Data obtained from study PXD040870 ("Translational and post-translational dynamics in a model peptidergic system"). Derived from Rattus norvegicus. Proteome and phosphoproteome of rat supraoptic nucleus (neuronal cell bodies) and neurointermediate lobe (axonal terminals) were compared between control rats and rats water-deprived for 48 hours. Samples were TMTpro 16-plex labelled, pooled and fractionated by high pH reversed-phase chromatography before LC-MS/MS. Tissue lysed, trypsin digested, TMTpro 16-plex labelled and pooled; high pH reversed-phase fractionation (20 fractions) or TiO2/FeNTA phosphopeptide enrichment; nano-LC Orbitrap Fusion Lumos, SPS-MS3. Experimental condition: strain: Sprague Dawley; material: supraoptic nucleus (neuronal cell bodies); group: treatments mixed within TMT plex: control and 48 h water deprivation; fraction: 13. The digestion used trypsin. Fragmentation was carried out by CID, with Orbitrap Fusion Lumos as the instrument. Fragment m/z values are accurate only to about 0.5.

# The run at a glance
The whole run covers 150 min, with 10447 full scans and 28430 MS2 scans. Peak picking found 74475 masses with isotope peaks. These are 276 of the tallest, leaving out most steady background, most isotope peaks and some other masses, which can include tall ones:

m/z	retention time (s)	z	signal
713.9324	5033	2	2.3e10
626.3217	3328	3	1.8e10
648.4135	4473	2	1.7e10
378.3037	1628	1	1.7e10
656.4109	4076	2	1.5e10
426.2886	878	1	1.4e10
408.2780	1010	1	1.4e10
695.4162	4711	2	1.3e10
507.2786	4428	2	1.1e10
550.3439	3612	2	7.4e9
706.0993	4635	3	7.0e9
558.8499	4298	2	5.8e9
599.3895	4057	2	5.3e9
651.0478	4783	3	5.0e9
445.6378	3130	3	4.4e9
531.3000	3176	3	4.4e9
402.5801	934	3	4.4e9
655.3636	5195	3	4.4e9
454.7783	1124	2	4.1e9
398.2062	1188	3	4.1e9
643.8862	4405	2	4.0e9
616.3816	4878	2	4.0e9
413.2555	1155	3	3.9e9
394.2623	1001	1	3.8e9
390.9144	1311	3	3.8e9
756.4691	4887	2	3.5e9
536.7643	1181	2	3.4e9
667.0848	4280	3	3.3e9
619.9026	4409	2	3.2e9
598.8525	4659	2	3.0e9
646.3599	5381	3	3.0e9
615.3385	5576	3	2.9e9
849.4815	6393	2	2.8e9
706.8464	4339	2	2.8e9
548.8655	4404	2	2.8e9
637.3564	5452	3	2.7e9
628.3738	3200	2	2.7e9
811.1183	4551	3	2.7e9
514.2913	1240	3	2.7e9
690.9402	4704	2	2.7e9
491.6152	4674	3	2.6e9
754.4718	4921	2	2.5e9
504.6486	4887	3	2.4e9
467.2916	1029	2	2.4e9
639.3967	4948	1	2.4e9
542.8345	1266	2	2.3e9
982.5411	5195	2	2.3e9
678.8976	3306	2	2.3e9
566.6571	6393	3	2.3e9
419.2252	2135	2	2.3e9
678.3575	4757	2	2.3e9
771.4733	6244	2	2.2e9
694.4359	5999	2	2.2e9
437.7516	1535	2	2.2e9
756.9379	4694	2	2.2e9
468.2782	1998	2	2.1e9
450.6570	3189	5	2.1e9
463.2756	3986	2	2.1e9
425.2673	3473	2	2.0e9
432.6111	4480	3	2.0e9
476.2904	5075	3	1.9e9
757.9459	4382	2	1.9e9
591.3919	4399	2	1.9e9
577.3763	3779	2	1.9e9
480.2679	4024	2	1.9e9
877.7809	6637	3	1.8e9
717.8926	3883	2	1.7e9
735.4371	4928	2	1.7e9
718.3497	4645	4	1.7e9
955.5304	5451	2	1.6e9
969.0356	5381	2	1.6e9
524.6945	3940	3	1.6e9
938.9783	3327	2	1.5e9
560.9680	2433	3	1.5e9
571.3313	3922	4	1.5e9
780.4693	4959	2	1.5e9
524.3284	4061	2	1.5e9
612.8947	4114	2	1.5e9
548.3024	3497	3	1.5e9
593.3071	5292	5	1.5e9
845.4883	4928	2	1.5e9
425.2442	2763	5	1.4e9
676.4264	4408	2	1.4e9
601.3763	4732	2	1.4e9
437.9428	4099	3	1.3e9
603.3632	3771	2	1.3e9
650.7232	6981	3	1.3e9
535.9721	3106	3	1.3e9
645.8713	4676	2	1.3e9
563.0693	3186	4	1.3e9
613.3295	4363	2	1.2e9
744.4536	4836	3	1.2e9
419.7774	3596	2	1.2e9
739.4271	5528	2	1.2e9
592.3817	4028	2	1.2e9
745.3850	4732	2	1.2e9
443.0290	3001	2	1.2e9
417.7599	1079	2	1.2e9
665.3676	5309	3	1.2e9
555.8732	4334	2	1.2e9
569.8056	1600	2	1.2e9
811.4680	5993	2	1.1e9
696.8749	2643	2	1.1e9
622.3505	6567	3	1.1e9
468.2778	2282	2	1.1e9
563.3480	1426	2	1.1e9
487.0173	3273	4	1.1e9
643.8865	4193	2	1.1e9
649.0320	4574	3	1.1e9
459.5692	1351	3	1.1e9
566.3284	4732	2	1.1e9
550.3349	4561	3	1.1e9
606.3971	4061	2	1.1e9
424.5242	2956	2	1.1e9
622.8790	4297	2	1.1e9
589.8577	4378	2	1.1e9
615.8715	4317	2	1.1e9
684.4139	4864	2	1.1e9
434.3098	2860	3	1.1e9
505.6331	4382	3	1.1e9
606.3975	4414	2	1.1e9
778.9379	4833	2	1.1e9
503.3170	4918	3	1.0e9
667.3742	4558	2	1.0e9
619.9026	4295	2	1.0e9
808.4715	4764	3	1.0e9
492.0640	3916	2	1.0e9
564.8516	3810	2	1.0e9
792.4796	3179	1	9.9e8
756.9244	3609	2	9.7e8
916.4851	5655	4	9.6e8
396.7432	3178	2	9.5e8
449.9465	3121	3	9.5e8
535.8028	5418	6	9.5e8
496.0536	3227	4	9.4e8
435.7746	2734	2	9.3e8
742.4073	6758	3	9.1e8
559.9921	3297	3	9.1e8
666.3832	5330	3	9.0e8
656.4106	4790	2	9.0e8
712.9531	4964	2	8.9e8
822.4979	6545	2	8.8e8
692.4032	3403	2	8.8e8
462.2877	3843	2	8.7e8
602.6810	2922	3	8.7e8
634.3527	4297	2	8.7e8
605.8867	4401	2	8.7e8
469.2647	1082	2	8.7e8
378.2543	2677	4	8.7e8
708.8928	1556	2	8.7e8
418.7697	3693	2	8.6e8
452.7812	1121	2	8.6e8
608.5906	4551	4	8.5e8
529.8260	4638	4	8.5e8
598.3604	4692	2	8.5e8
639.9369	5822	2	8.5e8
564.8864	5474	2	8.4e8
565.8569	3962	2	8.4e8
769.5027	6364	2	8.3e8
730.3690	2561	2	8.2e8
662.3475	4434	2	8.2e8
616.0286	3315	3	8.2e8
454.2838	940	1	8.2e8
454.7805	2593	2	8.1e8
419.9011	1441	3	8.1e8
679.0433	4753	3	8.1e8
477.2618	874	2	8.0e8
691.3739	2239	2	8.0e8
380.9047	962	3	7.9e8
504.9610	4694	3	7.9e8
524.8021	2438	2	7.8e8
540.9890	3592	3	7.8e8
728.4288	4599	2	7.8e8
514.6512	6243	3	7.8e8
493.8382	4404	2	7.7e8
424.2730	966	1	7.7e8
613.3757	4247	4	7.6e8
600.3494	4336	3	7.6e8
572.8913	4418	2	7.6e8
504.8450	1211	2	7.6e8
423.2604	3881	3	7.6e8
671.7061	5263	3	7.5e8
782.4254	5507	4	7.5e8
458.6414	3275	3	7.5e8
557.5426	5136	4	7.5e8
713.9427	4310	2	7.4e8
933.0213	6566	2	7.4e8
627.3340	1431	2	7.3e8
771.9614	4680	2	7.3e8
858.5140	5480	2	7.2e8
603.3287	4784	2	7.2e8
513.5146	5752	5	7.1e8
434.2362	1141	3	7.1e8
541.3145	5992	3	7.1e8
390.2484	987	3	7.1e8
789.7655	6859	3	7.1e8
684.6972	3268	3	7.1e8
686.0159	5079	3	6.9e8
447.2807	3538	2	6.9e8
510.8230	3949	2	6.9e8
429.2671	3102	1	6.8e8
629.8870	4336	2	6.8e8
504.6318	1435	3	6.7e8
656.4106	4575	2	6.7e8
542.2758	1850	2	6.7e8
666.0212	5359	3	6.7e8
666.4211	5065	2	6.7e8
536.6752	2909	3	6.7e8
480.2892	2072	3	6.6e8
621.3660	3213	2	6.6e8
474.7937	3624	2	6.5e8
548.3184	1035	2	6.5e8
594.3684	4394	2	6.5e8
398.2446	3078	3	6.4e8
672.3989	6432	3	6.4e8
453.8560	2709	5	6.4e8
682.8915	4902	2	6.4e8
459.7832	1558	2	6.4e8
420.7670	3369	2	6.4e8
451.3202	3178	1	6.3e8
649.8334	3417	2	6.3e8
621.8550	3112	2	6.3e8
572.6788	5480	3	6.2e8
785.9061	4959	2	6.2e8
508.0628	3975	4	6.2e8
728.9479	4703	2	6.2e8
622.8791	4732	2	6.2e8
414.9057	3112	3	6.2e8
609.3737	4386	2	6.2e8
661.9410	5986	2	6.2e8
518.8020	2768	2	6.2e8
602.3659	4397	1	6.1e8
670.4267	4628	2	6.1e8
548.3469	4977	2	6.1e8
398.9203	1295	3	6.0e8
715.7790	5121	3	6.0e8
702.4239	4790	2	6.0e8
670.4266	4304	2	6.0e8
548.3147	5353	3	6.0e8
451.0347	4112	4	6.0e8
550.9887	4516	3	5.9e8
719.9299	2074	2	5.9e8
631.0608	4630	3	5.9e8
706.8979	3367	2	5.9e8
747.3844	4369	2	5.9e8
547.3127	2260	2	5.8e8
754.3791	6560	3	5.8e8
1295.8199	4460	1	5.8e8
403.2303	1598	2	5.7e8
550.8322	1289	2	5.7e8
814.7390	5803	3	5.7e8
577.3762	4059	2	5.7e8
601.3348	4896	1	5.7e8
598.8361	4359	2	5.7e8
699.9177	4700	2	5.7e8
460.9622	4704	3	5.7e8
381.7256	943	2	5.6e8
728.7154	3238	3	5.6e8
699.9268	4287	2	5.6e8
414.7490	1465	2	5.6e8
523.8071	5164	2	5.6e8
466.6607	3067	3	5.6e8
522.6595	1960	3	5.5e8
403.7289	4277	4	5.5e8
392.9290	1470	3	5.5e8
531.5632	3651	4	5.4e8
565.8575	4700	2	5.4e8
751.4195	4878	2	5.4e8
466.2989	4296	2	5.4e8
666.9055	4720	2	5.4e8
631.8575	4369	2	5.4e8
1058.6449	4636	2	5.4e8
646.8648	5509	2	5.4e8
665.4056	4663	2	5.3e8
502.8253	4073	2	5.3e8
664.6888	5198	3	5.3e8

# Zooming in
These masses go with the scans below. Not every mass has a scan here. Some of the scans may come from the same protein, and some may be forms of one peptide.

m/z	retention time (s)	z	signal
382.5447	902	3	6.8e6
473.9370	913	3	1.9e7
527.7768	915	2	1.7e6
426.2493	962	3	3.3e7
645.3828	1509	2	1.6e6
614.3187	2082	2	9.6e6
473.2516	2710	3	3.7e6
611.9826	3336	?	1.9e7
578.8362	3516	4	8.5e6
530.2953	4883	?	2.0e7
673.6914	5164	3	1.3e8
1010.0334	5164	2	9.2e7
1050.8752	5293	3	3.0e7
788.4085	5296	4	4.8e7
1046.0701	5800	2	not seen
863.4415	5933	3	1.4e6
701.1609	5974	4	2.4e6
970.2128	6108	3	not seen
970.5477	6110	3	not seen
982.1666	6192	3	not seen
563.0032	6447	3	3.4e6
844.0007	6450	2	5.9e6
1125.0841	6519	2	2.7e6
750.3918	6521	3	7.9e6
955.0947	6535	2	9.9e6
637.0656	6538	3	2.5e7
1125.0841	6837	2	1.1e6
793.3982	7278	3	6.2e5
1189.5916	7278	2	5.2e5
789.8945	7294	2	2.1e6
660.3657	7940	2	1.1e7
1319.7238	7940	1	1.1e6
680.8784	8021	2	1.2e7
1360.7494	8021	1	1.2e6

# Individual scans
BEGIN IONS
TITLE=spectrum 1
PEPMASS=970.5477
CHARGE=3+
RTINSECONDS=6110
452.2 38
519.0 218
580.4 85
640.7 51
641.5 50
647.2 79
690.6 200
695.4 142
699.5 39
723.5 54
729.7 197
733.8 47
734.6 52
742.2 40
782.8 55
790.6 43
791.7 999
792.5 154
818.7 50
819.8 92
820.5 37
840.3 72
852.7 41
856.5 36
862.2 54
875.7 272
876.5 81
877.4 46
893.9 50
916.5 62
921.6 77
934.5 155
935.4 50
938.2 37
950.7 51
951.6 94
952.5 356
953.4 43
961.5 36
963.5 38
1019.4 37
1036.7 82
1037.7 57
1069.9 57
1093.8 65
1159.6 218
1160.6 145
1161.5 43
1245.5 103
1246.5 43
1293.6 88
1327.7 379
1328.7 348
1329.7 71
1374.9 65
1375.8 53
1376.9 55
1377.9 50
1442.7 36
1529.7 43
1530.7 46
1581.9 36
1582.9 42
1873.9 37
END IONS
Fragment ions:
y10+ 963.5
y12+ +PV 1159.6
y12++ 580.4
y14+ +PA 1327.7
y15+ +D 1442.7
y16+ +S 1529.7
b3+ +(tmtpro)-K(tmtpro)LW 1036.7
b3++ 519.0
b6++ +PFV 690.6
b8+ +SD 1581.9
b8++ 791.7
b10++ +PA 875.7
b3+ isotope 1037.7
y12+ isotope 1160.6
y14+ isotope 1328.7
y16+ isotope 1530.7
b8+ isotope 1582.9
Putative peptide: (tmtpro)-K(tmtpro)LWPFVSDPAPVSSSQAAVSAR as its M+1 isotope
Est. probability: 0.90

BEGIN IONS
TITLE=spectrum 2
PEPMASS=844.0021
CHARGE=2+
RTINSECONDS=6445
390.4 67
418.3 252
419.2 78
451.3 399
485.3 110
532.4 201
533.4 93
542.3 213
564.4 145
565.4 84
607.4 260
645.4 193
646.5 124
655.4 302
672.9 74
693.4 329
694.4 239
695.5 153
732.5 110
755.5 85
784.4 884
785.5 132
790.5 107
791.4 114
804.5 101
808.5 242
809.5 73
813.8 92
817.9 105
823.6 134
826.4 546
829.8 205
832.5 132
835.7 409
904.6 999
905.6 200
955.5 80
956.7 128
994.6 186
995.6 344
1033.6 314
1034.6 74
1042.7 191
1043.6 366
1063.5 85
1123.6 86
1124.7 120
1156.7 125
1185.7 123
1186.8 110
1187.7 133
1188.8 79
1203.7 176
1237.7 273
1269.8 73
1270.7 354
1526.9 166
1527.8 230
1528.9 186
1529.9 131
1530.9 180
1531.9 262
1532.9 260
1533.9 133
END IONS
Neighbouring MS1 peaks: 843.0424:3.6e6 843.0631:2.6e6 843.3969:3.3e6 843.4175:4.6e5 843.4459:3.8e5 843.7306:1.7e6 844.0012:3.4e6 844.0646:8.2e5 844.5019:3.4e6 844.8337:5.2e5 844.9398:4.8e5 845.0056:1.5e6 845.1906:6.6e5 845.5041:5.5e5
Fragment ions:
y1+ +K(tmtpro) 451.3
y2+ +L 564.4
y3+ +E 693.4
y4+ +D 808.5
y5+ +F 955.5
y6+ +S 1042.7
y8+ +NI 1269.8
b1+ +(tmtpro)-I 418.3
b2+ +N 532.4
b3+ +I 645.4
b4+ +S 732.5
b6+ +FD 994.6
b7+ +E 1123.6
y4-H2O+ 790.5
a1+ 390.4
b1+ isotope 419.2
b2+ isotope 533.4
y4+ isotope 809.5
Putative peptide: (tmtpro)-INISFDELK(tmtpro)
Est. probability: 0.99

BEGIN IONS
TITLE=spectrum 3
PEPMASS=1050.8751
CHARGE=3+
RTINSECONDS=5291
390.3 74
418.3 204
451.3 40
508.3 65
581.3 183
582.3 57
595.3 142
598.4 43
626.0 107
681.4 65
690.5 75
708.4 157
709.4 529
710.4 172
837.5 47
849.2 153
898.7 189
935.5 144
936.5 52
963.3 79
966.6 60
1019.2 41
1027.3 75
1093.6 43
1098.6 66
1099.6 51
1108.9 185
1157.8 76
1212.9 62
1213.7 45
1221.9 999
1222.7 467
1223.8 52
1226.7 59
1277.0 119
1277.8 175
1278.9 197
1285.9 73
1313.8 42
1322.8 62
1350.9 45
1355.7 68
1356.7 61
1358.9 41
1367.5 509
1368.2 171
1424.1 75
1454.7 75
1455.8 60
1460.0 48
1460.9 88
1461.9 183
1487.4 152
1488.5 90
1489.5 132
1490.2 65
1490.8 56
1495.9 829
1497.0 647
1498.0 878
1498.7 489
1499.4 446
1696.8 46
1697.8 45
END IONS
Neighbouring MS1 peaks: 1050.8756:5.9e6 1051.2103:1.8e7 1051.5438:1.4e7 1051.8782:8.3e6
Fragment ions:
y1+ +K(tmtpro) 451.3
y2+ +G 508.3
y3+ +S 595.3
y4+ +I 708.4
y5+ +E 837.5
y6+ +E 966.6
y8++ +QR 626.0
y12+ 1696.8
y12++ 849.2
y13++ +V 898.7
y16++ +YQE 1108.9
y19++ +QPE 1285.9
y20++ +Y 1367.5
b1+ +(tmtpro)-L 418.3
b2+ +Y 581.3
b3+ +Q 709.4
b5+ +PE 935.5
b6+ +Y 1098.6
b7+ +Q 1226.7
b8+ +E 1355.7
b9+ +V 1454.7
b16++ 1157.8
b18++ +EI 1278.9
b20++ +SG 1350.9
y10-H2O+ 1490.8
a1+ 390.3
a3+ 681.4
y18++ or b17++ 1221.9
b2+ isotope 582.3
b3+ isotope 710.4
b5+ isotope 936.5
b8+ isotope 1356.7
b9+ isotope 1455.8
y12+ isotope 1697.8
Putative peptide: (tmtpro)-LYQPEYQEVSTEEQREEISGK(tmtpro)
Est. probability: 0.99

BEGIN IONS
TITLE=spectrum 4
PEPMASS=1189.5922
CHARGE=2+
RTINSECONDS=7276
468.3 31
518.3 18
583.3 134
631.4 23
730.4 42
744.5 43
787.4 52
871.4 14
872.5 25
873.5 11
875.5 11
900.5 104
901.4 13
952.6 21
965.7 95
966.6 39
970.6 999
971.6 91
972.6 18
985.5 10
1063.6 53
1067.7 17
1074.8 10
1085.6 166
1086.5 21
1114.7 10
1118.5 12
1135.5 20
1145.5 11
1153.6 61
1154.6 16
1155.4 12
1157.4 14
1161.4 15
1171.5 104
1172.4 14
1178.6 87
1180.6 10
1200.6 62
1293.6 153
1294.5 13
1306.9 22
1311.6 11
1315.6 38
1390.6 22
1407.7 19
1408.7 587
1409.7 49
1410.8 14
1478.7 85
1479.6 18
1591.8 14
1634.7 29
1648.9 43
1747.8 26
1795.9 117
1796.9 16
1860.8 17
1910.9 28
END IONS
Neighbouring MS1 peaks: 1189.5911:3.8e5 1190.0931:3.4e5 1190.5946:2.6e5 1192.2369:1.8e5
Fragment ions:
y4+ 518.3
y5+ +I 631.4
y6+ +I 744.5
y8+ +PE 970.6
y9+ +D 1085.6
y10+ +D 1200.6
y11+ +D 1315.6
y12+ +Y 1478.7
y14+ +GI 1648.9
y15+ +F 1795.9
y16+ +D 1910.9
b1+ +(tmtpro)-Y 468.3
b2+ +D 583.3
b3+ +F 730.4
b4+ +G 787.4
b5+ +I 900.5
b6+ +Y 1063.6
b7+ +D 1178.6
b8+ +D 1293.6
b9+ +D 1408.7
b11+ +PE 1634.7
b12+ +I 1747.8
y8-H2O+ 952.6
b9-H2O+ 1390.6
a5+ 872.5
b5+ isotope 901.4
y8+ isotope 971.6
y9+ isotope 1086.5
b8+ isotope 1294.5
b9+ isotope 1409.7
y12+ isotope 1479.6
y15+ isotope 1796.9
Putative peptide: (tmtpro)-YDFGIYDDDPEIITLER
Est. probability: 0.99

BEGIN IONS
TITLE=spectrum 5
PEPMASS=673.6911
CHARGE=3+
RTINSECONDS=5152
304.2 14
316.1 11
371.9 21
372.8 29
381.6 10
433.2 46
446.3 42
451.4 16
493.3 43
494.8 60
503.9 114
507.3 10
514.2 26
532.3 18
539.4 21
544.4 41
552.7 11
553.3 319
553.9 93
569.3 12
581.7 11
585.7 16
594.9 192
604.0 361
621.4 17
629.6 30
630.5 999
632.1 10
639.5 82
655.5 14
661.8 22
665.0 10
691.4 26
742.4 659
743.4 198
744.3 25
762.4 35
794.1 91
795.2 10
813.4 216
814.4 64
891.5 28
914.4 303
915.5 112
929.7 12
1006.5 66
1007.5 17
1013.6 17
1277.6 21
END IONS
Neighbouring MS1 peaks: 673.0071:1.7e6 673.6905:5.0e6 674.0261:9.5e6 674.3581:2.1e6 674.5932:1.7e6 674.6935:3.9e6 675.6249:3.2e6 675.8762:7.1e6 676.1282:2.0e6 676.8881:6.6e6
Fragment ions:
y2+ +ER 304.2
y3+ +E 433.2
y4+ +V 532.3
y6+ +PL 742.4
y6++ 371.9
y7+ +A 813.4
y8+ +T 914.4
y9+ +V 1013.6
y11++ +ED 629.6
b2+ +(tmtpro)-ST 493.3
b4+ +PT 691.4
b5+ +A 762.4
b6+ +E 891.5
b6++ 446.3
b7+ +D 1006.5
b7++ 503.9
b8++ +V 553.3
b9++ +T 604.0
b10+ +A 1277.6
b10++ 639.5
b13++ +PLV 794.1
y4-H2O+ 514.2
b8-H2O++ 544.4
b9-H2O++ 594.9
b10-H2O++ 630.5
y6+ isotope 743.4
y8+ isotope 915.5
b7+ isotope 1007.5
Putative peptide: (tmtpro)-STPTAEDVTAPLVEER
Est. probability: 0.99

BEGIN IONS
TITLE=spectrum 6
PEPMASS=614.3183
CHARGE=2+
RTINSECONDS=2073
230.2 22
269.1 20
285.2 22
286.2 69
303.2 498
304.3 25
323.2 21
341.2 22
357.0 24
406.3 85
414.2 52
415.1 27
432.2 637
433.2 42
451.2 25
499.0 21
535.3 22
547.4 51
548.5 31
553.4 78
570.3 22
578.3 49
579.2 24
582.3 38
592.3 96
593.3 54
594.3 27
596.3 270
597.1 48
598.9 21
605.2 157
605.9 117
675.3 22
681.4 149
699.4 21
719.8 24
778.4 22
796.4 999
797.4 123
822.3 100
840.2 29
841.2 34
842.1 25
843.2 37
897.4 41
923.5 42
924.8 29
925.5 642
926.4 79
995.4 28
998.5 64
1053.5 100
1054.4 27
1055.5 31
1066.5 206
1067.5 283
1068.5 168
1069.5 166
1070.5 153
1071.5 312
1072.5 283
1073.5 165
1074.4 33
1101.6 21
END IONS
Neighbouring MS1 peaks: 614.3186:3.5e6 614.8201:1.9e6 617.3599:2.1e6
Fragment ions:
y2+ +QR 303.2
y3+ +E 432.2
y5+ +QD 675.3
y6+ +F 822.3
b1+ +(tmtpro)-T 406.3
b2+ +F 553.4
b3+ +Q 681.4
b4+ +D 796.4
b5+ +E 925.5
b6+ +Q 1053.5
y2-H2O+ 285.2
y2-NH3+ 286.2
y3-H2O+ 414.2
b2-H2O+ 535.3
b4-H2O+ 778.4
a5+ 897.4
precursor-H2O++ 605.2
y3+ isotope 433.2
b4+ isotope 797.4
b5+ isotope 926.4
b6+ isotope 1054.4
Putative peptide: (tmtpro)-TFQDEQR
Est. probability: 0.99

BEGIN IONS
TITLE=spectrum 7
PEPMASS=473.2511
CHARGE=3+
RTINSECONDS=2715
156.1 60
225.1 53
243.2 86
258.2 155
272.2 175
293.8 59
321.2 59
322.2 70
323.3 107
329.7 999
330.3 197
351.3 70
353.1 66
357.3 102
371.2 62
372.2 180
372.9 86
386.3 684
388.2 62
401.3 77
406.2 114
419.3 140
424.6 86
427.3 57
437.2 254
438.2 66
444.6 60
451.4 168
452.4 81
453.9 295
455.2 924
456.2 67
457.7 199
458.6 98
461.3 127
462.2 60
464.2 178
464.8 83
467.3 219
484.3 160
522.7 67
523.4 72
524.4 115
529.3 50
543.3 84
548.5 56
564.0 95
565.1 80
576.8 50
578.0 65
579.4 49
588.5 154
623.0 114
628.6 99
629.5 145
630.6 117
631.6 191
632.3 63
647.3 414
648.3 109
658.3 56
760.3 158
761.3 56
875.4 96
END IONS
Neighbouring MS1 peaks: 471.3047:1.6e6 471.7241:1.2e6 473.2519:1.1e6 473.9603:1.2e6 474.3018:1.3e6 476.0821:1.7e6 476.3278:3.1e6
Fragment ions:
y1+ +H 156.1
y2+ +S 243.2
y3+ +Q 371.2
y4+ +I 484.3
y5+ +Y 647.3
y6+ +L 760.3
y7+ +D 875.4
b1+ +(tmtpro)-T 406.2
b2+ +H 543.3
b2++ 272.2
b3+ +D 658.3
b3++ 329.7
b4++ +L 386.3
b6++ +YI 524.4
b7++ +Q 588.5
y2-H2O+ 225.1
y3-H2O+ 353.1
b8-H2O++ 623.0
y5+ isotope 648.3
y6+ isotope 761.3
Putative peptide: (tmtpro)-THDLYIQSH
Est. probability: 0.99

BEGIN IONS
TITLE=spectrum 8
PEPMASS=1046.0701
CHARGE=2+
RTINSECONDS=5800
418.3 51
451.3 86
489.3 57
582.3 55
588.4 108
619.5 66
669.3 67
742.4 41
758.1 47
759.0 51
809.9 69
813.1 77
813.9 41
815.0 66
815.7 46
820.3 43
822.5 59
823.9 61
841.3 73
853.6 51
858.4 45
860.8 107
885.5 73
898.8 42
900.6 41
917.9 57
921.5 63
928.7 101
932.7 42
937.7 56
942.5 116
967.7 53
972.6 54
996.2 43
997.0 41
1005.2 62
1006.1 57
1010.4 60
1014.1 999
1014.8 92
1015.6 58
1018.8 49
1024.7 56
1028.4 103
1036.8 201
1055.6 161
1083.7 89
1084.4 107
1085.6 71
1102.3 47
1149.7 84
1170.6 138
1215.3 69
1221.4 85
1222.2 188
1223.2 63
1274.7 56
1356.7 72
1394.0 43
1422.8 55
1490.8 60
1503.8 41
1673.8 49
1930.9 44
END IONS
Fragment ions:
y1+ +K(tmtpro) 451.3
y2+ +M 582.3
y3+ +S 669.3
y5+ +SE 885.5
y6+ +G 942.5
y7+ +L 1055.6
y8+ +D 1170.6
y10+ +SV 1356.7
y11+ +M(ox) 1503.8
y13+ +AV 1673.8
b1+ +(tmtpro)-L 418.3
b2+ +A 489.3
b3+ +V 588.4
b5+ +M(ox)S 822.5
b6+ +V 921.5
b8+ +DL 1149.7
b11+ +GSE 1422.8
precursor-H2O++ 1036.8
Putative peptide: (tmtpro)-LAVM(ox)SVDLGSESMK(tmtpro)
Est. probability: 0.99

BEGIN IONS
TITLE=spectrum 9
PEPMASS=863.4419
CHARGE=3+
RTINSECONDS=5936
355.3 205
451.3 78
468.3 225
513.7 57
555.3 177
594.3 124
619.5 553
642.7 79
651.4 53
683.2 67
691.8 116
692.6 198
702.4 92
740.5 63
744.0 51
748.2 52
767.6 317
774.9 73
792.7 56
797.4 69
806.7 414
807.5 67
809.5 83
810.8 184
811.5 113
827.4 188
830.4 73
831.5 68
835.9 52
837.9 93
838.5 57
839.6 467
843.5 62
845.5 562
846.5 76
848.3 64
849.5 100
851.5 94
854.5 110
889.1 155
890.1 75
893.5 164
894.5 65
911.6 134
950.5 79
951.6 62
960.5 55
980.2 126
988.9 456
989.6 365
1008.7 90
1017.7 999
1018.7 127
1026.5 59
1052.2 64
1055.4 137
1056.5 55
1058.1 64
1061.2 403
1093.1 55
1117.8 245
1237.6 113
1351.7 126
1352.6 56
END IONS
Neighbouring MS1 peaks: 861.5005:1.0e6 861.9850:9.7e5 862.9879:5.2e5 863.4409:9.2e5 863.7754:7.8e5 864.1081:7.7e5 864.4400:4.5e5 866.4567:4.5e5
Fragment ions:
y8+ 702.4
y12+ 1026.5
y12++ 513.7
y15+ +PGG 1237.6
y15++ 619.5
y19++ 767.6
y20++ +S 810.8
y21++ +G 839.6
y24++ +PTT 988.9
y25++ +G 1017.7
y26++ +S 1061.2
y27++ +L 1117.8
b4+ 355.3
b5+ +L 468.3
b6+ +S 555.3
b12+ 1055.4
b16+ 1351.7
y9-H2O+ 797.4
y10-H2O+ 854.5
y24-H2O++ 980.2
b7-H2O+ 594.3
b10-H2O+ 893.5
b11-H2O+ 950.5
b10+ or y11-H2O+ 911.6
y25-H2O++ or y12-H2O+ 1008.7
b10-H2O+ isotope 894.5
b12+ isotope 1056.5
b16+ isotope 1352.6
Putative peptide: (ac)-AAAVLSGPTTGSPAGAPGGPGGLSAAGSGPR
Est. probability: 0.90

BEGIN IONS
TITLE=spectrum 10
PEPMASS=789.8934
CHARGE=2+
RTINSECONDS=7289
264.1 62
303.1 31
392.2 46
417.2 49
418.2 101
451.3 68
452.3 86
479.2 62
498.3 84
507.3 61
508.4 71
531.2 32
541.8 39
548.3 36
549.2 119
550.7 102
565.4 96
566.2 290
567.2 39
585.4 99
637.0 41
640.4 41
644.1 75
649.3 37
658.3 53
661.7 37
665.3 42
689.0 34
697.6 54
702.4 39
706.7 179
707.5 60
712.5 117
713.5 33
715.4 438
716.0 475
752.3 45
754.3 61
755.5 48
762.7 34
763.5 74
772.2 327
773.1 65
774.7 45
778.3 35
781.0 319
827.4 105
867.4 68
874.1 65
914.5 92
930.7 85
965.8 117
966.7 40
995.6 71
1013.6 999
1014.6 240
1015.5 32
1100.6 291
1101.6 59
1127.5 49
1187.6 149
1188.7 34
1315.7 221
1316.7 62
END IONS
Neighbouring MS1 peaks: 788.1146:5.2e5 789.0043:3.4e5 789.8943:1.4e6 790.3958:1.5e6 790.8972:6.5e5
Fragment ions:
y2+ +NM 264.1
y3+ +Q 392.2
y4+ +S 479.2
y5+ +S 566.2
y6+ +V 665.3
y7+ +S 752.3
y8+ +D 867.4
y10+ +LF 1127.5
b1+ +(tmtpro)-F 452.3
b2+ +L 565.4
b3+ +F 712.5
b4+ +D 827.4
b5+ +S 914.5
b6+ +V 1013.6
b7+ +S 1100.6
b8+ +S 1187.6
b9+ +Q 1315.7
y5-NH3+ 549.2
b6-H2O+ 995.6
precursor-H2O++ 781.0
y5+ isotope 567.2
b3+ isotope 713.5
b7+ isotope 1101.6
b8+ isotope 1188.7
b9+ isotope 1316.7
Putative peptide: (tmtpro)-FLFDSVSSQNM
Est. probability: 0.99

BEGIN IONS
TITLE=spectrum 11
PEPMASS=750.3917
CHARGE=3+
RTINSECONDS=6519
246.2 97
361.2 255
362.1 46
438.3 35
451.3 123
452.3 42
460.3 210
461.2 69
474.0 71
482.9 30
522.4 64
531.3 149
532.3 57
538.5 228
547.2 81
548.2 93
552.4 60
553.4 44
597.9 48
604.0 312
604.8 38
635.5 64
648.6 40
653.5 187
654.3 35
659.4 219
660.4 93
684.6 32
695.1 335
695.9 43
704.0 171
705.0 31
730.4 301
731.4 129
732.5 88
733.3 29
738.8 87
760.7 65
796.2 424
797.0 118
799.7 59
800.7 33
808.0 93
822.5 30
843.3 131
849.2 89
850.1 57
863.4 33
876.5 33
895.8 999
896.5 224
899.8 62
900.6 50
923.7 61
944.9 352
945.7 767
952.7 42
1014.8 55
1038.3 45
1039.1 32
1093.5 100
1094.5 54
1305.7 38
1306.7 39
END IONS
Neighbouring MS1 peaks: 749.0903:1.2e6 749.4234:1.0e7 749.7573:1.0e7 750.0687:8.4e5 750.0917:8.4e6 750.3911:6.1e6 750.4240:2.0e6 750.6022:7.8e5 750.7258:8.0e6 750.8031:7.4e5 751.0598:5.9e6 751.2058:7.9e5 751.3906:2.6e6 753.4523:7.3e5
Fragment ions:
y2+ +AR 246.2
y3+ +N(deam) 361.2
y4+ +V 460.3
y5+ +A 531.3
y6+ +Q 659.4
y7+ +A 730.4
y10++ +VTL 522.4
b2+ +(tmtpro)-NE 548.2
b5+ +EDA 863.4
b7+ +TE 1093.5
b7++ 547.2
b8++ +L 604.0
b9+ +V 1305.7
b9++ 653.5
b10++ +T 704.0
b12++ +LA 796.2
b14++ +QA 895.8
b15++ +V 944.9
b10-H2O++ 695.1
y3+ isotope 362.1
y4+ isotope 461.2
y5+ isotope 532.3
y7+ isotope 731.4
b7+ isotope 1094.5
b9+ isotope 1306.7
Putative peptide: (tmtpro)-NEEDATELVTLAQAVN(deam)AR
Est. probability: 0.90

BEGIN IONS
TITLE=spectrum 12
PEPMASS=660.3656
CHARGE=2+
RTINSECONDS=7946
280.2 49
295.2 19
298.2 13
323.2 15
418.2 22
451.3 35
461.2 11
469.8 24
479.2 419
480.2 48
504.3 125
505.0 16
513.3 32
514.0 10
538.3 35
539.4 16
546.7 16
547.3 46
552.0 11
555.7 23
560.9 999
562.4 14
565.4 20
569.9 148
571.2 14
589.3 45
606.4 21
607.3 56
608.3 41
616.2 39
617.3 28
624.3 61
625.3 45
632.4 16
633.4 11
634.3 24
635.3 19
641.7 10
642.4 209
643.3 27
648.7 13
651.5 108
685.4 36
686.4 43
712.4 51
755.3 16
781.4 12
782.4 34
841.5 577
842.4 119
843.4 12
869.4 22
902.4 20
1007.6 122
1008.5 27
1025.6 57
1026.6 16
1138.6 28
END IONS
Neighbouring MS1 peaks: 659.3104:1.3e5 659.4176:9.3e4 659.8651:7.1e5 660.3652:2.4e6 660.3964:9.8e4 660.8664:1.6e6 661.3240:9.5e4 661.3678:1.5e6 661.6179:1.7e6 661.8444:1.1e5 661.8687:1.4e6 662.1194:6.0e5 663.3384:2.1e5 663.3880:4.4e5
Fragment ions:
y2+ +LY 295.2
y4+ +PS 479.2
b1+ +(tmtpro)-I 418.2
b3+ +FF 712.4
b4+ +E 841.5
b6+ +PS 1025.6
b7+ +L 1138.6
b2-H2O+ 547.3
b6-H2O+ 1007.6
precursor-H2O++ 651.5
y4+ isotope 480.2
b4+ isotope 842.4
b6-H2O+ isotope 1008.5
b6+ isotope 1026.6
Putative peptide: (tmtpro)-IFFEPSLY
Est. probability: 0.99

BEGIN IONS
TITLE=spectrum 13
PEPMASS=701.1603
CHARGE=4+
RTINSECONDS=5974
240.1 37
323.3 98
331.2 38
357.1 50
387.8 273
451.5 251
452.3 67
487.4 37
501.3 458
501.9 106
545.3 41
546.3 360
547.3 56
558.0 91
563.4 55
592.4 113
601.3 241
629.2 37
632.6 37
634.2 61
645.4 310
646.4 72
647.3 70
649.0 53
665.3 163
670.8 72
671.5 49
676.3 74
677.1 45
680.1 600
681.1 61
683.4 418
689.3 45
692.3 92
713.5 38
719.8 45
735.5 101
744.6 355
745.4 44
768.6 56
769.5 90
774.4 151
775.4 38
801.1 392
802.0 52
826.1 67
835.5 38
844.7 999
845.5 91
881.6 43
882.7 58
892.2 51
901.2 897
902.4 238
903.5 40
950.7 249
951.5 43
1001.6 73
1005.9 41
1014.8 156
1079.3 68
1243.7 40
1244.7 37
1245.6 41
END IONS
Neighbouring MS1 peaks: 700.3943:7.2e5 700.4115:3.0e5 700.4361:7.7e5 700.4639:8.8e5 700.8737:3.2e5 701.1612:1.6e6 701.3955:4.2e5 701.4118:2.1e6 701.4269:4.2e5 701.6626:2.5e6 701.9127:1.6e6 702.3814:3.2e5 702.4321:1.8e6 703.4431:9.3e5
Fragment ions:
y8++ 680.1
y9++ +E 744.6
y10++ +L 801.1
y11++ +S 844.7
y12++ +L 901.2
y13++ +V 950.7
y14++ +Q 1014.8
y15++ +E 1079.3
b2+ +(ac)-AK(tmtpro) 546.3
b3+ +V 645.4
b3++ 323.3
b4+ +E 774.4
b4++ 387.8
b5+ +Q 902.4
b6+ +V 1001.6
b6++ 501.3
b7++ +L 558.0
b15+++ 683.4
y7-H2O+ 1243.7
y9-H2O++ 735.5
b8-H2O++ 592.4
b8++ or y12+++ 601.3
b2+ isotope 547.3
b3+ isotope 646.4
b4+ isotope 775.4
Putative peptide: (ac)-AK(tmtpro)VEQVLSLEPQHELK(tmtpro)FR
Est. probability: 0.99

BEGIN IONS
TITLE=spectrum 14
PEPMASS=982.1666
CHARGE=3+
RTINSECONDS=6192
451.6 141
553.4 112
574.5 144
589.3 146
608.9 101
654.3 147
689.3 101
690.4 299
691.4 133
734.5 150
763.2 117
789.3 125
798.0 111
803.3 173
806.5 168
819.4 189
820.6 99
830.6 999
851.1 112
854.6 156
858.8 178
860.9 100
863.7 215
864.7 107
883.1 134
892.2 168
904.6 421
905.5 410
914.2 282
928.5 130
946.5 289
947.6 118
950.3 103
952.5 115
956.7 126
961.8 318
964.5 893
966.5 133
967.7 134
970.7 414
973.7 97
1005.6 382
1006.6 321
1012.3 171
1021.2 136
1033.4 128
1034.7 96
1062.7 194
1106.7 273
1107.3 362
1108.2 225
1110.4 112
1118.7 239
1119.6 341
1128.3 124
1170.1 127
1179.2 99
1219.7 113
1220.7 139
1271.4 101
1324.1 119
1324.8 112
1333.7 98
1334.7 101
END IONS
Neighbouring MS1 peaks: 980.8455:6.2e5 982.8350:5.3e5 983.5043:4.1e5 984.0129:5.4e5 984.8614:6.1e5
Fragment ions:
y5+ 589.3
y8+ +TLT 904.6
y9+ +T 1005.6
y10+ +L 1118.7
y11+ +T 1219.7
y12+ +N 1333.7
y17++ 956.7
b2+ +(tmtpro)-TF 553.4
b7++ 574.5
b8++ +C(cam) 654.3
b9++ +C(cam) 734.5
b11++ +GS 806.5
b12++ +N 863.7
b13++ +T 914.2
b14++ +L 970.7
b15++ +T 1021.2
b16-H2O++ 1062.7
y6+ or b3+ 690.4
b4+ or y15++ 819.4
y20++ or b17++ 1128.3
y12+ isotope 1334.7
Putative peptide: (tmtpro)-TFHETLNC(cam)C(cam)GSNTLTTLTTTVLR
Est. probability: 0.99

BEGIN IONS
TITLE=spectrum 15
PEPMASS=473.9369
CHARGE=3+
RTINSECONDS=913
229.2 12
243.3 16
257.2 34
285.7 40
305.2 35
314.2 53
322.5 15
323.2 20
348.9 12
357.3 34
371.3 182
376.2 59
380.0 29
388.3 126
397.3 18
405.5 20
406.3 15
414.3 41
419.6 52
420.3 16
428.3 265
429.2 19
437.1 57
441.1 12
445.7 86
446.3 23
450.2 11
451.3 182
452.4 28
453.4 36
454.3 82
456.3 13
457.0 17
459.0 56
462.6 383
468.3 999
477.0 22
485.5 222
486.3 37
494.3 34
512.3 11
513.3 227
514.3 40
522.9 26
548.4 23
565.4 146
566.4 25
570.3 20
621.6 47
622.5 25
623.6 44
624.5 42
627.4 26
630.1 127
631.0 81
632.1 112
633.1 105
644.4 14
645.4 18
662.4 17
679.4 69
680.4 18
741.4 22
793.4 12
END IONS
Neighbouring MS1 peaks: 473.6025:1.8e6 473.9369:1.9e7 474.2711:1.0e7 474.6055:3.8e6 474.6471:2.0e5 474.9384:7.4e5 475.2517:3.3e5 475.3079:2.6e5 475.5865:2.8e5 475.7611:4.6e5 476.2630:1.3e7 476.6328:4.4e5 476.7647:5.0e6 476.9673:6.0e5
Fragment ions:
y1+ +K(tmtpro) 451.3
y2+ +N 565.4
y3+ +N 679.4
y6++ +GGN 454.3
y7++ +H 522.9
b1+ +(tmtpro)-A 376.2
b2+ +H 513.3
b4+ +GG 627.4
b4++ 314.2
b5+ +N 741.4
b5++ 371.3
b6++ +N 428.3
b7++ +N 485.5
y2-NH3+ 548.4
precursor-H2O+++ 468.3
y1+ isotope 452.4
b2+ isotope 514.3
y2+ isotope 566.4
y3+ isotope 680.4
Putative peptide: (tmtpro)-AHGGNNNK(tmtpro)
Est. probability: 0.99

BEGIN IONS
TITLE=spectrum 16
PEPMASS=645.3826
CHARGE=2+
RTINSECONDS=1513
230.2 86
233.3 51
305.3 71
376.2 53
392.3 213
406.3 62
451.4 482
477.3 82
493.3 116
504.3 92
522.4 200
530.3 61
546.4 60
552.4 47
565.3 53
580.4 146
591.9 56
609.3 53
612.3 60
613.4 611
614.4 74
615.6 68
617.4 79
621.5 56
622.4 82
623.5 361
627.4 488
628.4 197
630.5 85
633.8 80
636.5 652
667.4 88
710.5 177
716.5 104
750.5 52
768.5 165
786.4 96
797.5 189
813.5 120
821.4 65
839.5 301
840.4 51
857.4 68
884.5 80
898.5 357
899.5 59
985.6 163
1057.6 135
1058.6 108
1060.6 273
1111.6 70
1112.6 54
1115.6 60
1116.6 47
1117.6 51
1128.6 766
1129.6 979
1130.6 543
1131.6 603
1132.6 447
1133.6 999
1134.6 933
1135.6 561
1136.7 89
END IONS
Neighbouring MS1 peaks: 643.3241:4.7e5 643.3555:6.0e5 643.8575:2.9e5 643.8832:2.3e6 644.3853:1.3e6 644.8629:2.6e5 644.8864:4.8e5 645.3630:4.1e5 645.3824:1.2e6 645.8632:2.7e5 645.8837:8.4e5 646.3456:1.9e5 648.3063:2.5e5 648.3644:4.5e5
Fragment ions:
y1+ +K(tmtpro) 451.4
y2+ +A 522.4
y3+ +T 623.5
y4+ +S 710.5
y5+ +S 797.5
y6+ +T 898.5
b1+ +(tmtpro)-S 392.3
b2+ +T 493.3
b3+ +S 580.4
b4+ +S 667.4
b5+ +T 768.5
b6+ +A 839.5
y2-H2O+ 504.3
b5-H2O+ 750.5
b6-H2O+ 821.4
a3+ 552.4
precursor-H2O++ 636.5
b6+ isotope 840.4
y6+ isotope 899.5
Putative peptide: (tmtpro)-STSSTAK(tmtpro)
Est. probability: 0.99

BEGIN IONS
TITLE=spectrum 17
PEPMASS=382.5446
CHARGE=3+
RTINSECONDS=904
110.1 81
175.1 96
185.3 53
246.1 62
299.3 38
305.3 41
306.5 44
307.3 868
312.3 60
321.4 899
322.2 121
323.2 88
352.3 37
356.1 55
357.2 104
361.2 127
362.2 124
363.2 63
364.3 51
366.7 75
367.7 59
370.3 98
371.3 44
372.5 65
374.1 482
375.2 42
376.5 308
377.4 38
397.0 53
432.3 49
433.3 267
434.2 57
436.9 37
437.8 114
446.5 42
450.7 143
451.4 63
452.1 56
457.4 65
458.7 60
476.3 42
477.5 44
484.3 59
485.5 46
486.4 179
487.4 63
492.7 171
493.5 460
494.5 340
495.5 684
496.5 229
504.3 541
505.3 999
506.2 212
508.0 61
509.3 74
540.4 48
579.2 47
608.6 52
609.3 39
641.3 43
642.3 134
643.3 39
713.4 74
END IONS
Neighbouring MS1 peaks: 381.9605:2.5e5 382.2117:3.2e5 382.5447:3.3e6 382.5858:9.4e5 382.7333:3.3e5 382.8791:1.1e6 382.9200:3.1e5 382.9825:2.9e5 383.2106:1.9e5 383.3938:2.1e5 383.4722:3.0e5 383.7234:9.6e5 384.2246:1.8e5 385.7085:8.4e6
Fragment ions:
y1+ +R 175.1
y2+ +A 246.1
y3+ +Q 374.1
y4+ +M 505.3
y5+ +H 642.3
y6+ +A 713.4
b1+ +(tmtpro)-Q 433.3
b2+ +A 504.3
b3+ +H 641.3
b5++ +MQ 450.7
b3++ or y5++ 321.4
y6++ or y3-NH3+ 357.2
b6++ or b2-H2O+ 486.4
precursor-H2O+++ 376.5
Imm-H 110.1
y3+ isotope 375.2
b1+ isotope 434.2
y4+ isotope 506.2
y5+ isotope 643.3
Putative peptide: (tmtpro)-QAHMQAR
Est. probability: 0.99

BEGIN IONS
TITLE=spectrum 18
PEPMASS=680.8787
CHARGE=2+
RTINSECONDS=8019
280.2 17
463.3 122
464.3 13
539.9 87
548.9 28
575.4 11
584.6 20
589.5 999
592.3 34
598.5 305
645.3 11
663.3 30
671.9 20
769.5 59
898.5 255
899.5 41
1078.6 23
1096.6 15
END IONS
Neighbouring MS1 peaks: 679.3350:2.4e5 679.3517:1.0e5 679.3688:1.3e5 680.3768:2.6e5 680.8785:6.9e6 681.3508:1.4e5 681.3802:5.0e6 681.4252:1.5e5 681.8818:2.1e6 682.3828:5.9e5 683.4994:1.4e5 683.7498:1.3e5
Fragment ions:
y4+ 463.3
y5+ +E 592.3
b4+ 769.5
b5+ +E 898.5
b7+ +PT 1096.6
b7-H2O+ 1078.6
y4+ isotope 464.3
b5+ isotope 899.5
Putative peptide: (tmtpro)-GFFIEPTVF
Est. probability: 0.90

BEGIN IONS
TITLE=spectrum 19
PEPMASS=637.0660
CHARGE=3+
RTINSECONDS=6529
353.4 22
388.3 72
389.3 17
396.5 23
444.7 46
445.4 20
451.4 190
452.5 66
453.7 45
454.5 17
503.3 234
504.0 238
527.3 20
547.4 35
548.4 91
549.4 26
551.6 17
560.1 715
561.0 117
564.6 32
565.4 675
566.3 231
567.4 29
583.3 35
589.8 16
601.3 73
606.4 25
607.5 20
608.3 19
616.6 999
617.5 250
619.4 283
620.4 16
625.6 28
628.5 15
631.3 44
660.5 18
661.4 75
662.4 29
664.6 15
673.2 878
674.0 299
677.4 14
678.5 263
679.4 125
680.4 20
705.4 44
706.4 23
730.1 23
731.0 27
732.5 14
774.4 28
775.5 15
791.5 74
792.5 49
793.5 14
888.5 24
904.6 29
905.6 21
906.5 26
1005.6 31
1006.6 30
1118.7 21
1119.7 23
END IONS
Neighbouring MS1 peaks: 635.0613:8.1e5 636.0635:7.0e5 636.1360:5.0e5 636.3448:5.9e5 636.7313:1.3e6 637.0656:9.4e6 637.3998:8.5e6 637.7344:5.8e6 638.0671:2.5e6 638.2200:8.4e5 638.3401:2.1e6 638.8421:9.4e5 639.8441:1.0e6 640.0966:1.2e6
Fragment ions:
y1+ +K(tmtpro) 451.4
y2+ +N 565.4
y3+ +I 678.5
y4+ +L 791.5
y5+ +L 904.6
b3+ +(tmtpro)-AVM 606.4
b4+ +V 705.4
b6+ +SN 906.5
b7+ +V 1005.6
b7++ 503.3
b8+ +L 1118.7
b8++ 560.1
b9++ +L 616.6
b10++ +I 673.2
b11++ +N 730.1
y2-H2O+ 547.4
y2-NH3+ 548.4
y3-NH3+ 661.4
b6-H2O+ 888.5
b6-H2O++ 444.7
y1+ isotope 452.5
y2-NH3+ isotope 549.4
y2+ isotope 566.3
y3-NH3+ isotope 662.4
y3+ isotope 679.4
b4+ isotope 706.4
y5+ isotope 905.6
Putative peptide: (tmtpro)-AVMVSNVLLINK(tmtpro)
Est. probability: 0.99

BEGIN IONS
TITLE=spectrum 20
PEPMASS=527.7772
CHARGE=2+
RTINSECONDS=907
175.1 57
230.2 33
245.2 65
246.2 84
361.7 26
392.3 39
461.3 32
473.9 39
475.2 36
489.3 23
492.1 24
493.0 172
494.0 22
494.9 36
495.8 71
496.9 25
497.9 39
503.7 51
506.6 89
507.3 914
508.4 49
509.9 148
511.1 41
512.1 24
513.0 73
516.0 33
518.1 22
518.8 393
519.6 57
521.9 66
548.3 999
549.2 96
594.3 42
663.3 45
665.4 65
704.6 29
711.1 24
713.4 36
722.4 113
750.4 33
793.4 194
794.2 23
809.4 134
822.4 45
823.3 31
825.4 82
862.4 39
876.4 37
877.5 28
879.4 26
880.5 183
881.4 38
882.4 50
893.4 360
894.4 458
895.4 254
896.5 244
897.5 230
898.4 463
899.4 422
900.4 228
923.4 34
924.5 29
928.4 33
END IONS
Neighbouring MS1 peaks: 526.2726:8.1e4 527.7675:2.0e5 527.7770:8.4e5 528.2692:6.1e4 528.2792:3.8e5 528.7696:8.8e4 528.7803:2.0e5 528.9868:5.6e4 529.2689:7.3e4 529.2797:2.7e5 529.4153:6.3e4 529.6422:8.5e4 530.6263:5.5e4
Fragment ions:
y1+ +R 175.1
y5+ 461.3
y6+ +S 548.3
y7+ +D 663.3
b1+ +(tmtpro)-S 392.3
b2+ +D 507.3
b3+ +S 594.3
b4+ +A 665.4
b5+ +G 722.4
b6+ +A 793.4
b7+ +S 880.5
y2-NH3+ 245.2
b2-H2O+ 489.3
b7-H2O+ 862.4
precursor-H2O++ 518.8
b2+ isotope 508.4
y6+ isotope 549.2
b6+ isotope 794.2
b7+ isotope 881.4
Putative peptide: (tmtpro)-SDSAGASR
Est. probability: 0.99

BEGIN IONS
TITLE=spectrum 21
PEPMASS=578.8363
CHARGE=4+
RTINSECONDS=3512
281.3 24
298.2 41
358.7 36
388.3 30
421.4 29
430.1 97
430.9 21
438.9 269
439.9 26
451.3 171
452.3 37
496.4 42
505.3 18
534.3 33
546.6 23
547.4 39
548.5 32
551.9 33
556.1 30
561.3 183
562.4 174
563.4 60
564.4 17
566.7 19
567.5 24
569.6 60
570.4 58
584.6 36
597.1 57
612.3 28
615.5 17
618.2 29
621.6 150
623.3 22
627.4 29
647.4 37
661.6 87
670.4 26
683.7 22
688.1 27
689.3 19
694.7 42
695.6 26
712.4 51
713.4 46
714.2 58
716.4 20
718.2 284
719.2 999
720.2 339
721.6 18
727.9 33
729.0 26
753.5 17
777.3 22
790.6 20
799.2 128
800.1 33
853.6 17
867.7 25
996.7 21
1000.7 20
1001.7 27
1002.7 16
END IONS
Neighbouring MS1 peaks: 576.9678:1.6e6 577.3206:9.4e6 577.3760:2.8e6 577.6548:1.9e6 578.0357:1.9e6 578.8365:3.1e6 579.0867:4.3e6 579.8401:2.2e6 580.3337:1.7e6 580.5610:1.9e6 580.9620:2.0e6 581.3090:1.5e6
Fragment ions:
y1+ +K(tmtpro) 451.3
y4++ +C(cam)HQ 438.9
y5++ +D 496.4
b2+ +(tmtpro)-TQ 534.3
b3+ +L 647.4
b6++ +LK(tmtpro)E 661.6
b7++ +D 719.2
b8++ +C(cam) 799.2
b10+++ +HQ 621.6
y1+ isotope 452.3
Putative peptide: (tmtpro)-TQLLK(tmtpro)EDC(cam)HQK(tmtpro)
Est. probability: 0.99

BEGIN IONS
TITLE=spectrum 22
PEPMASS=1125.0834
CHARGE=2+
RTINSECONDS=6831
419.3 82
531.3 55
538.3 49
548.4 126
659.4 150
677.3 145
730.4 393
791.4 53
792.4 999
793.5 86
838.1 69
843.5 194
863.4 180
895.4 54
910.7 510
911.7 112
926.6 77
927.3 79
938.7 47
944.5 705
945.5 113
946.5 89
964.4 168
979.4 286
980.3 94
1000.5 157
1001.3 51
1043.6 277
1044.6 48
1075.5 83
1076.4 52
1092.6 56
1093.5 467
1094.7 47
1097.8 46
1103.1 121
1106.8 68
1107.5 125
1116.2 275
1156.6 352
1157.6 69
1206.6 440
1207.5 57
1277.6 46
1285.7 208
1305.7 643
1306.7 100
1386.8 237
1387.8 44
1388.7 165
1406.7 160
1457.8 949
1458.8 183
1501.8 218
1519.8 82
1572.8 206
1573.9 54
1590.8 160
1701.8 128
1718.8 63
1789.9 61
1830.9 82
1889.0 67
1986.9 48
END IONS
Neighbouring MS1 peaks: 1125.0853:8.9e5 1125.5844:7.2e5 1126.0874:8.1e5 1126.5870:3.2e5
Same neutral mass as scan 11, in a different charge state, but 5 min later. The peaks in common include scan 11's b2+, b5+, b7+, b9+ and y7+.
Fragment ions:
y7+ 730.4
y8+ +L 843.5
y9+ +T 944.5
y10+ +V 1043.6
y11+ +L 1156.6
y12+ +E 1285.7
y13+ +T 1386.8
y14+ +A 1457.8
y15+ +D 1572.8
y16+ +E 1701.8
y17+ +E 1830.9
b1+ +(tmtpro)-N 419.3
b2+ +E 548.4
b3+ +E 677.3
b4+ +D 792.4
b5+ +A 863.4
b6+ +T 964.4
b7+ +E 1093.5
b8+ +L 1206.6
b9+ +V 1305.7
b10+ +T 1406.7
b11+ +L 1519.8
b12+ +A 1590.8
b13+ +Q 1718.8
b14+ +A 1789.9
b15+ +V 1889.0
y9-H2O+ 926.6
b7-H2O+ 1075.5
b10-H2O+ 1388.7
b11-H2O+ 1501.8
b16-NH3+ 1986.9
a9+ 1277.6
y6+ or b3-H2O+ 659.4
precursor-H2O++ 1116.2
b4+ isotope 793.5
y9+ isotope 945.5
y10+ isotope 1044.6
b7+ isotope 1094.7
y11+ isotope 1157.6
b8+ isotope 1207.5
b9+ isotope 1306.7
y13+ isotope 1387.8
y14+ isotope 1458.8
Putative peptide: (tmtpro)-NEEDATELVTLAQAVN(deam)AR
Est. probability: 0.90

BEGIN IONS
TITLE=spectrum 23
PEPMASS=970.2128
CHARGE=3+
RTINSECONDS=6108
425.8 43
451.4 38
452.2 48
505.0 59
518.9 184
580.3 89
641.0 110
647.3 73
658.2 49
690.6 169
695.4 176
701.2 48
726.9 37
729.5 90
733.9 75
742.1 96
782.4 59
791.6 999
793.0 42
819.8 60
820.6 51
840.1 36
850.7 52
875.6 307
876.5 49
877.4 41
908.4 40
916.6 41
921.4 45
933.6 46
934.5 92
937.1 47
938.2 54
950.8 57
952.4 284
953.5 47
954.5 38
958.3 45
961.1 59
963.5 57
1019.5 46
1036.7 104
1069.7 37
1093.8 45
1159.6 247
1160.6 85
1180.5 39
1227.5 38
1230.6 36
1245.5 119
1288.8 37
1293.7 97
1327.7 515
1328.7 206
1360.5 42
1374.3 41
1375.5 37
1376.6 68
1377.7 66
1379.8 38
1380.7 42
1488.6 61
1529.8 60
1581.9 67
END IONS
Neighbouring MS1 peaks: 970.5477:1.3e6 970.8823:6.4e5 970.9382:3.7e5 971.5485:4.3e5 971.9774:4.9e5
Fragment ions:
y10+ 963.5
y12+ +PV 1159.6
y12++ 580.3
y13+ +A 1230.6
y14+ +P 1327.7
y16+ +SD 1529.8
y19++ +PFV 937.1
b2+ +(tmtpro)-K(tmtpro)L 850.7
b3+ +W 1036.7
b3++ 518.9
b5++ +PF 641.0
b6+ +V 1379.8
b6++ 690.6
b7++ +S 733.9
b8+ +D 1581.9
b8++ 791.6
b9++ +P 840.1
b10++ +A 875.6
b19++ 1288.8
y12+ isotope 1160.6
y14+ isotope 1328.7
Putative peptide: (tmtpro)-K(tmtpro)LWPFVSDPAPVSSSQAAVSAR
Est. probability: 0.99

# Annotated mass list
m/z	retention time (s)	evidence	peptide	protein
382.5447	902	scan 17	(tmtpro)-QAHMQAR	Dpp3
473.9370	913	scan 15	(tmtpro)-AHGGNNNK(tmtpro)	C1ql3
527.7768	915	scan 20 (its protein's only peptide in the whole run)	(tmtpro)-SDSAGASR	Ppp4r2 (rests on one peptide)
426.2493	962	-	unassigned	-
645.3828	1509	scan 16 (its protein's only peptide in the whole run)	(tmtpro)-STSSTAK(tmtpro)	Aff4 (rests on one peptide)
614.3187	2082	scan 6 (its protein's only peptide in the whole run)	(tmtpro)-TFQDEQR	Usp54 (rests on one peptide)
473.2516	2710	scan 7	(tmtpro)-THDLYIQSH	Gda
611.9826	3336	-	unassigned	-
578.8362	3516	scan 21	(tmtpro)-TQLLK(tmtpro)EDC(cam)HQK(tmtpro)	26 kDa cell surface protein TAPA-1 (A6HYA2)
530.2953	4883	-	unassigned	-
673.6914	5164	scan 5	(tmtpro)-STPTAEDVTAPLVEER	Mapt
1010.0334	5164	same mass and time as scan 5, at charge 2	(tmtpro)-STPTAEDVTAPLVEER	Mapt
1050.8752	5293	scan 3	(tmtpro)-LYQPEYQEVSTEEQREEISGK(tmtpro)	Hyou1
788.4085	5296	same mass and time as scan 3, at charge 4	(tmtpro)-LYQPEYQEVSTEEQREEISGK(tmtpro)	Hyou1
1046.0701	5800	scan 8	(tmtpro)-LAVM(ox)SVDLGSESMK(tmtpro)	Hyou1
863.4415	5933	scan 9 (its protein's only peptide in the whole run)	(ac)-AAAVLSGPTTGSPAGAPGGPGGLSAAGSGPR	Pelp1 (rests on one peptide)
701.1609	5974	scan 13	(ac)-AK(tmtpro)VEQVLSLEPQHELK(tmtpro)FR	Vapb
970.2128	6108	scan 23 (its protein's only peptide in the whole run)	(tmtpro)-K(tmtpro)LWPFVSDPAPVSSSQAAVSAR	Stxbp2 (rests on one peptide)
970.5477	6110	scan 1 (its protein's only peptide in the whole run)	(tmtpro)-K(tmtpro)LWPFVSDPAPVSSSQAAVSAR as its M+1 isotope	Stxbp2 (rests on one peptide)
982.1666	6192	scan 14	(tmtpro)-TFHETLNC(cam)C(cam)GSNTLTTLTTTVLR	26 kDa cell surface protein TAPA-1 (A6HYA2)
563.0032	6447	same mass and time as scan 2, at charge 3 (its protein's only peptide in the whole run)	(tmtpro)-INISFDELK(tmtpro)	Alg11 (rests on one peptide)
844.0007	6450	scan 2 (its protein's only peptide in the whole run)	(tmtpro)-INISFDELK(tmtpro)	Alg11 (rests on one peptide)
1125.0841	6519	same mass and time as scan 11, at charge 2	(tmtpro)-NEEDATELVTLAQAVN(deam)AR	Uba1
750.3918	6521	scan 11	(tmtpro)-NEEDATELVTLAQAVN(deam)AR	Uba1
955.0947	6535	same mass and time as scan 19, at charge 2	(tmtpro)-AVMVSNVLLINK(tmtpro)	Gda
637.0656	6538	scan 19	(tmtpro)-AVMVSNVLLINK(tmtpro)	Gda
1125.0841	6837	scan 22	(tmtpro)-NEEDATELVTLAQAVN(deam)AR	Uba1
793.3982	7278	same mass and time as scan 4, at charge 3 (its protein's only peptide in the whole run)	(tmtpro)-YDFGIYDDDPEIITLER	Dnajc10 (rests on one peptide)
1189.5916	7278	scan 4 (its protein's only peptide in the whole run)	(tmtpro)-YDFGIYDDDPEIITLER	Dnajc10 (rests on one peptide)
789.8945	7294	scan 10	(tmtpro)-FLFDSVSSQNM	Ipo5
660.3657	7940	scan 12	(tmtpro)-IFFEPSLY	Slc8a2
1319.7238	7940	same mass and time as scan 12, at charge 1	(tmtpro)-IFFEPSLY	Slc8a2
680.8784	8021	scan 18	(tmtpro)-GFFIEPTVF	Aldh1a2
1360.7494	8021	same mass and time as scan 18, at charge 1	(tmtpro)-GFFIEPTVF	Aldh1a2

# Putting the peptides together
- Scans 3 and 8: 2 peptides of Hypoxia up-regulated protein 1 (Hyou1, Q63617). These scans cover residues 33-46 and 754-774 of its 999 residues.
- Scans 7 and 19: 2 peptides of Guanine deaminase (Gda, Q9WTT6). These scans cover residues 232-240 and 346-357 of its 454 residues.
- Scans 14 and 21: 2 peptides of 26 kDa cell surface protein TAPA-1 (rCG_47614, A6HYA2). These scans cover residues 78-100 and 112-122 of its 165 residues.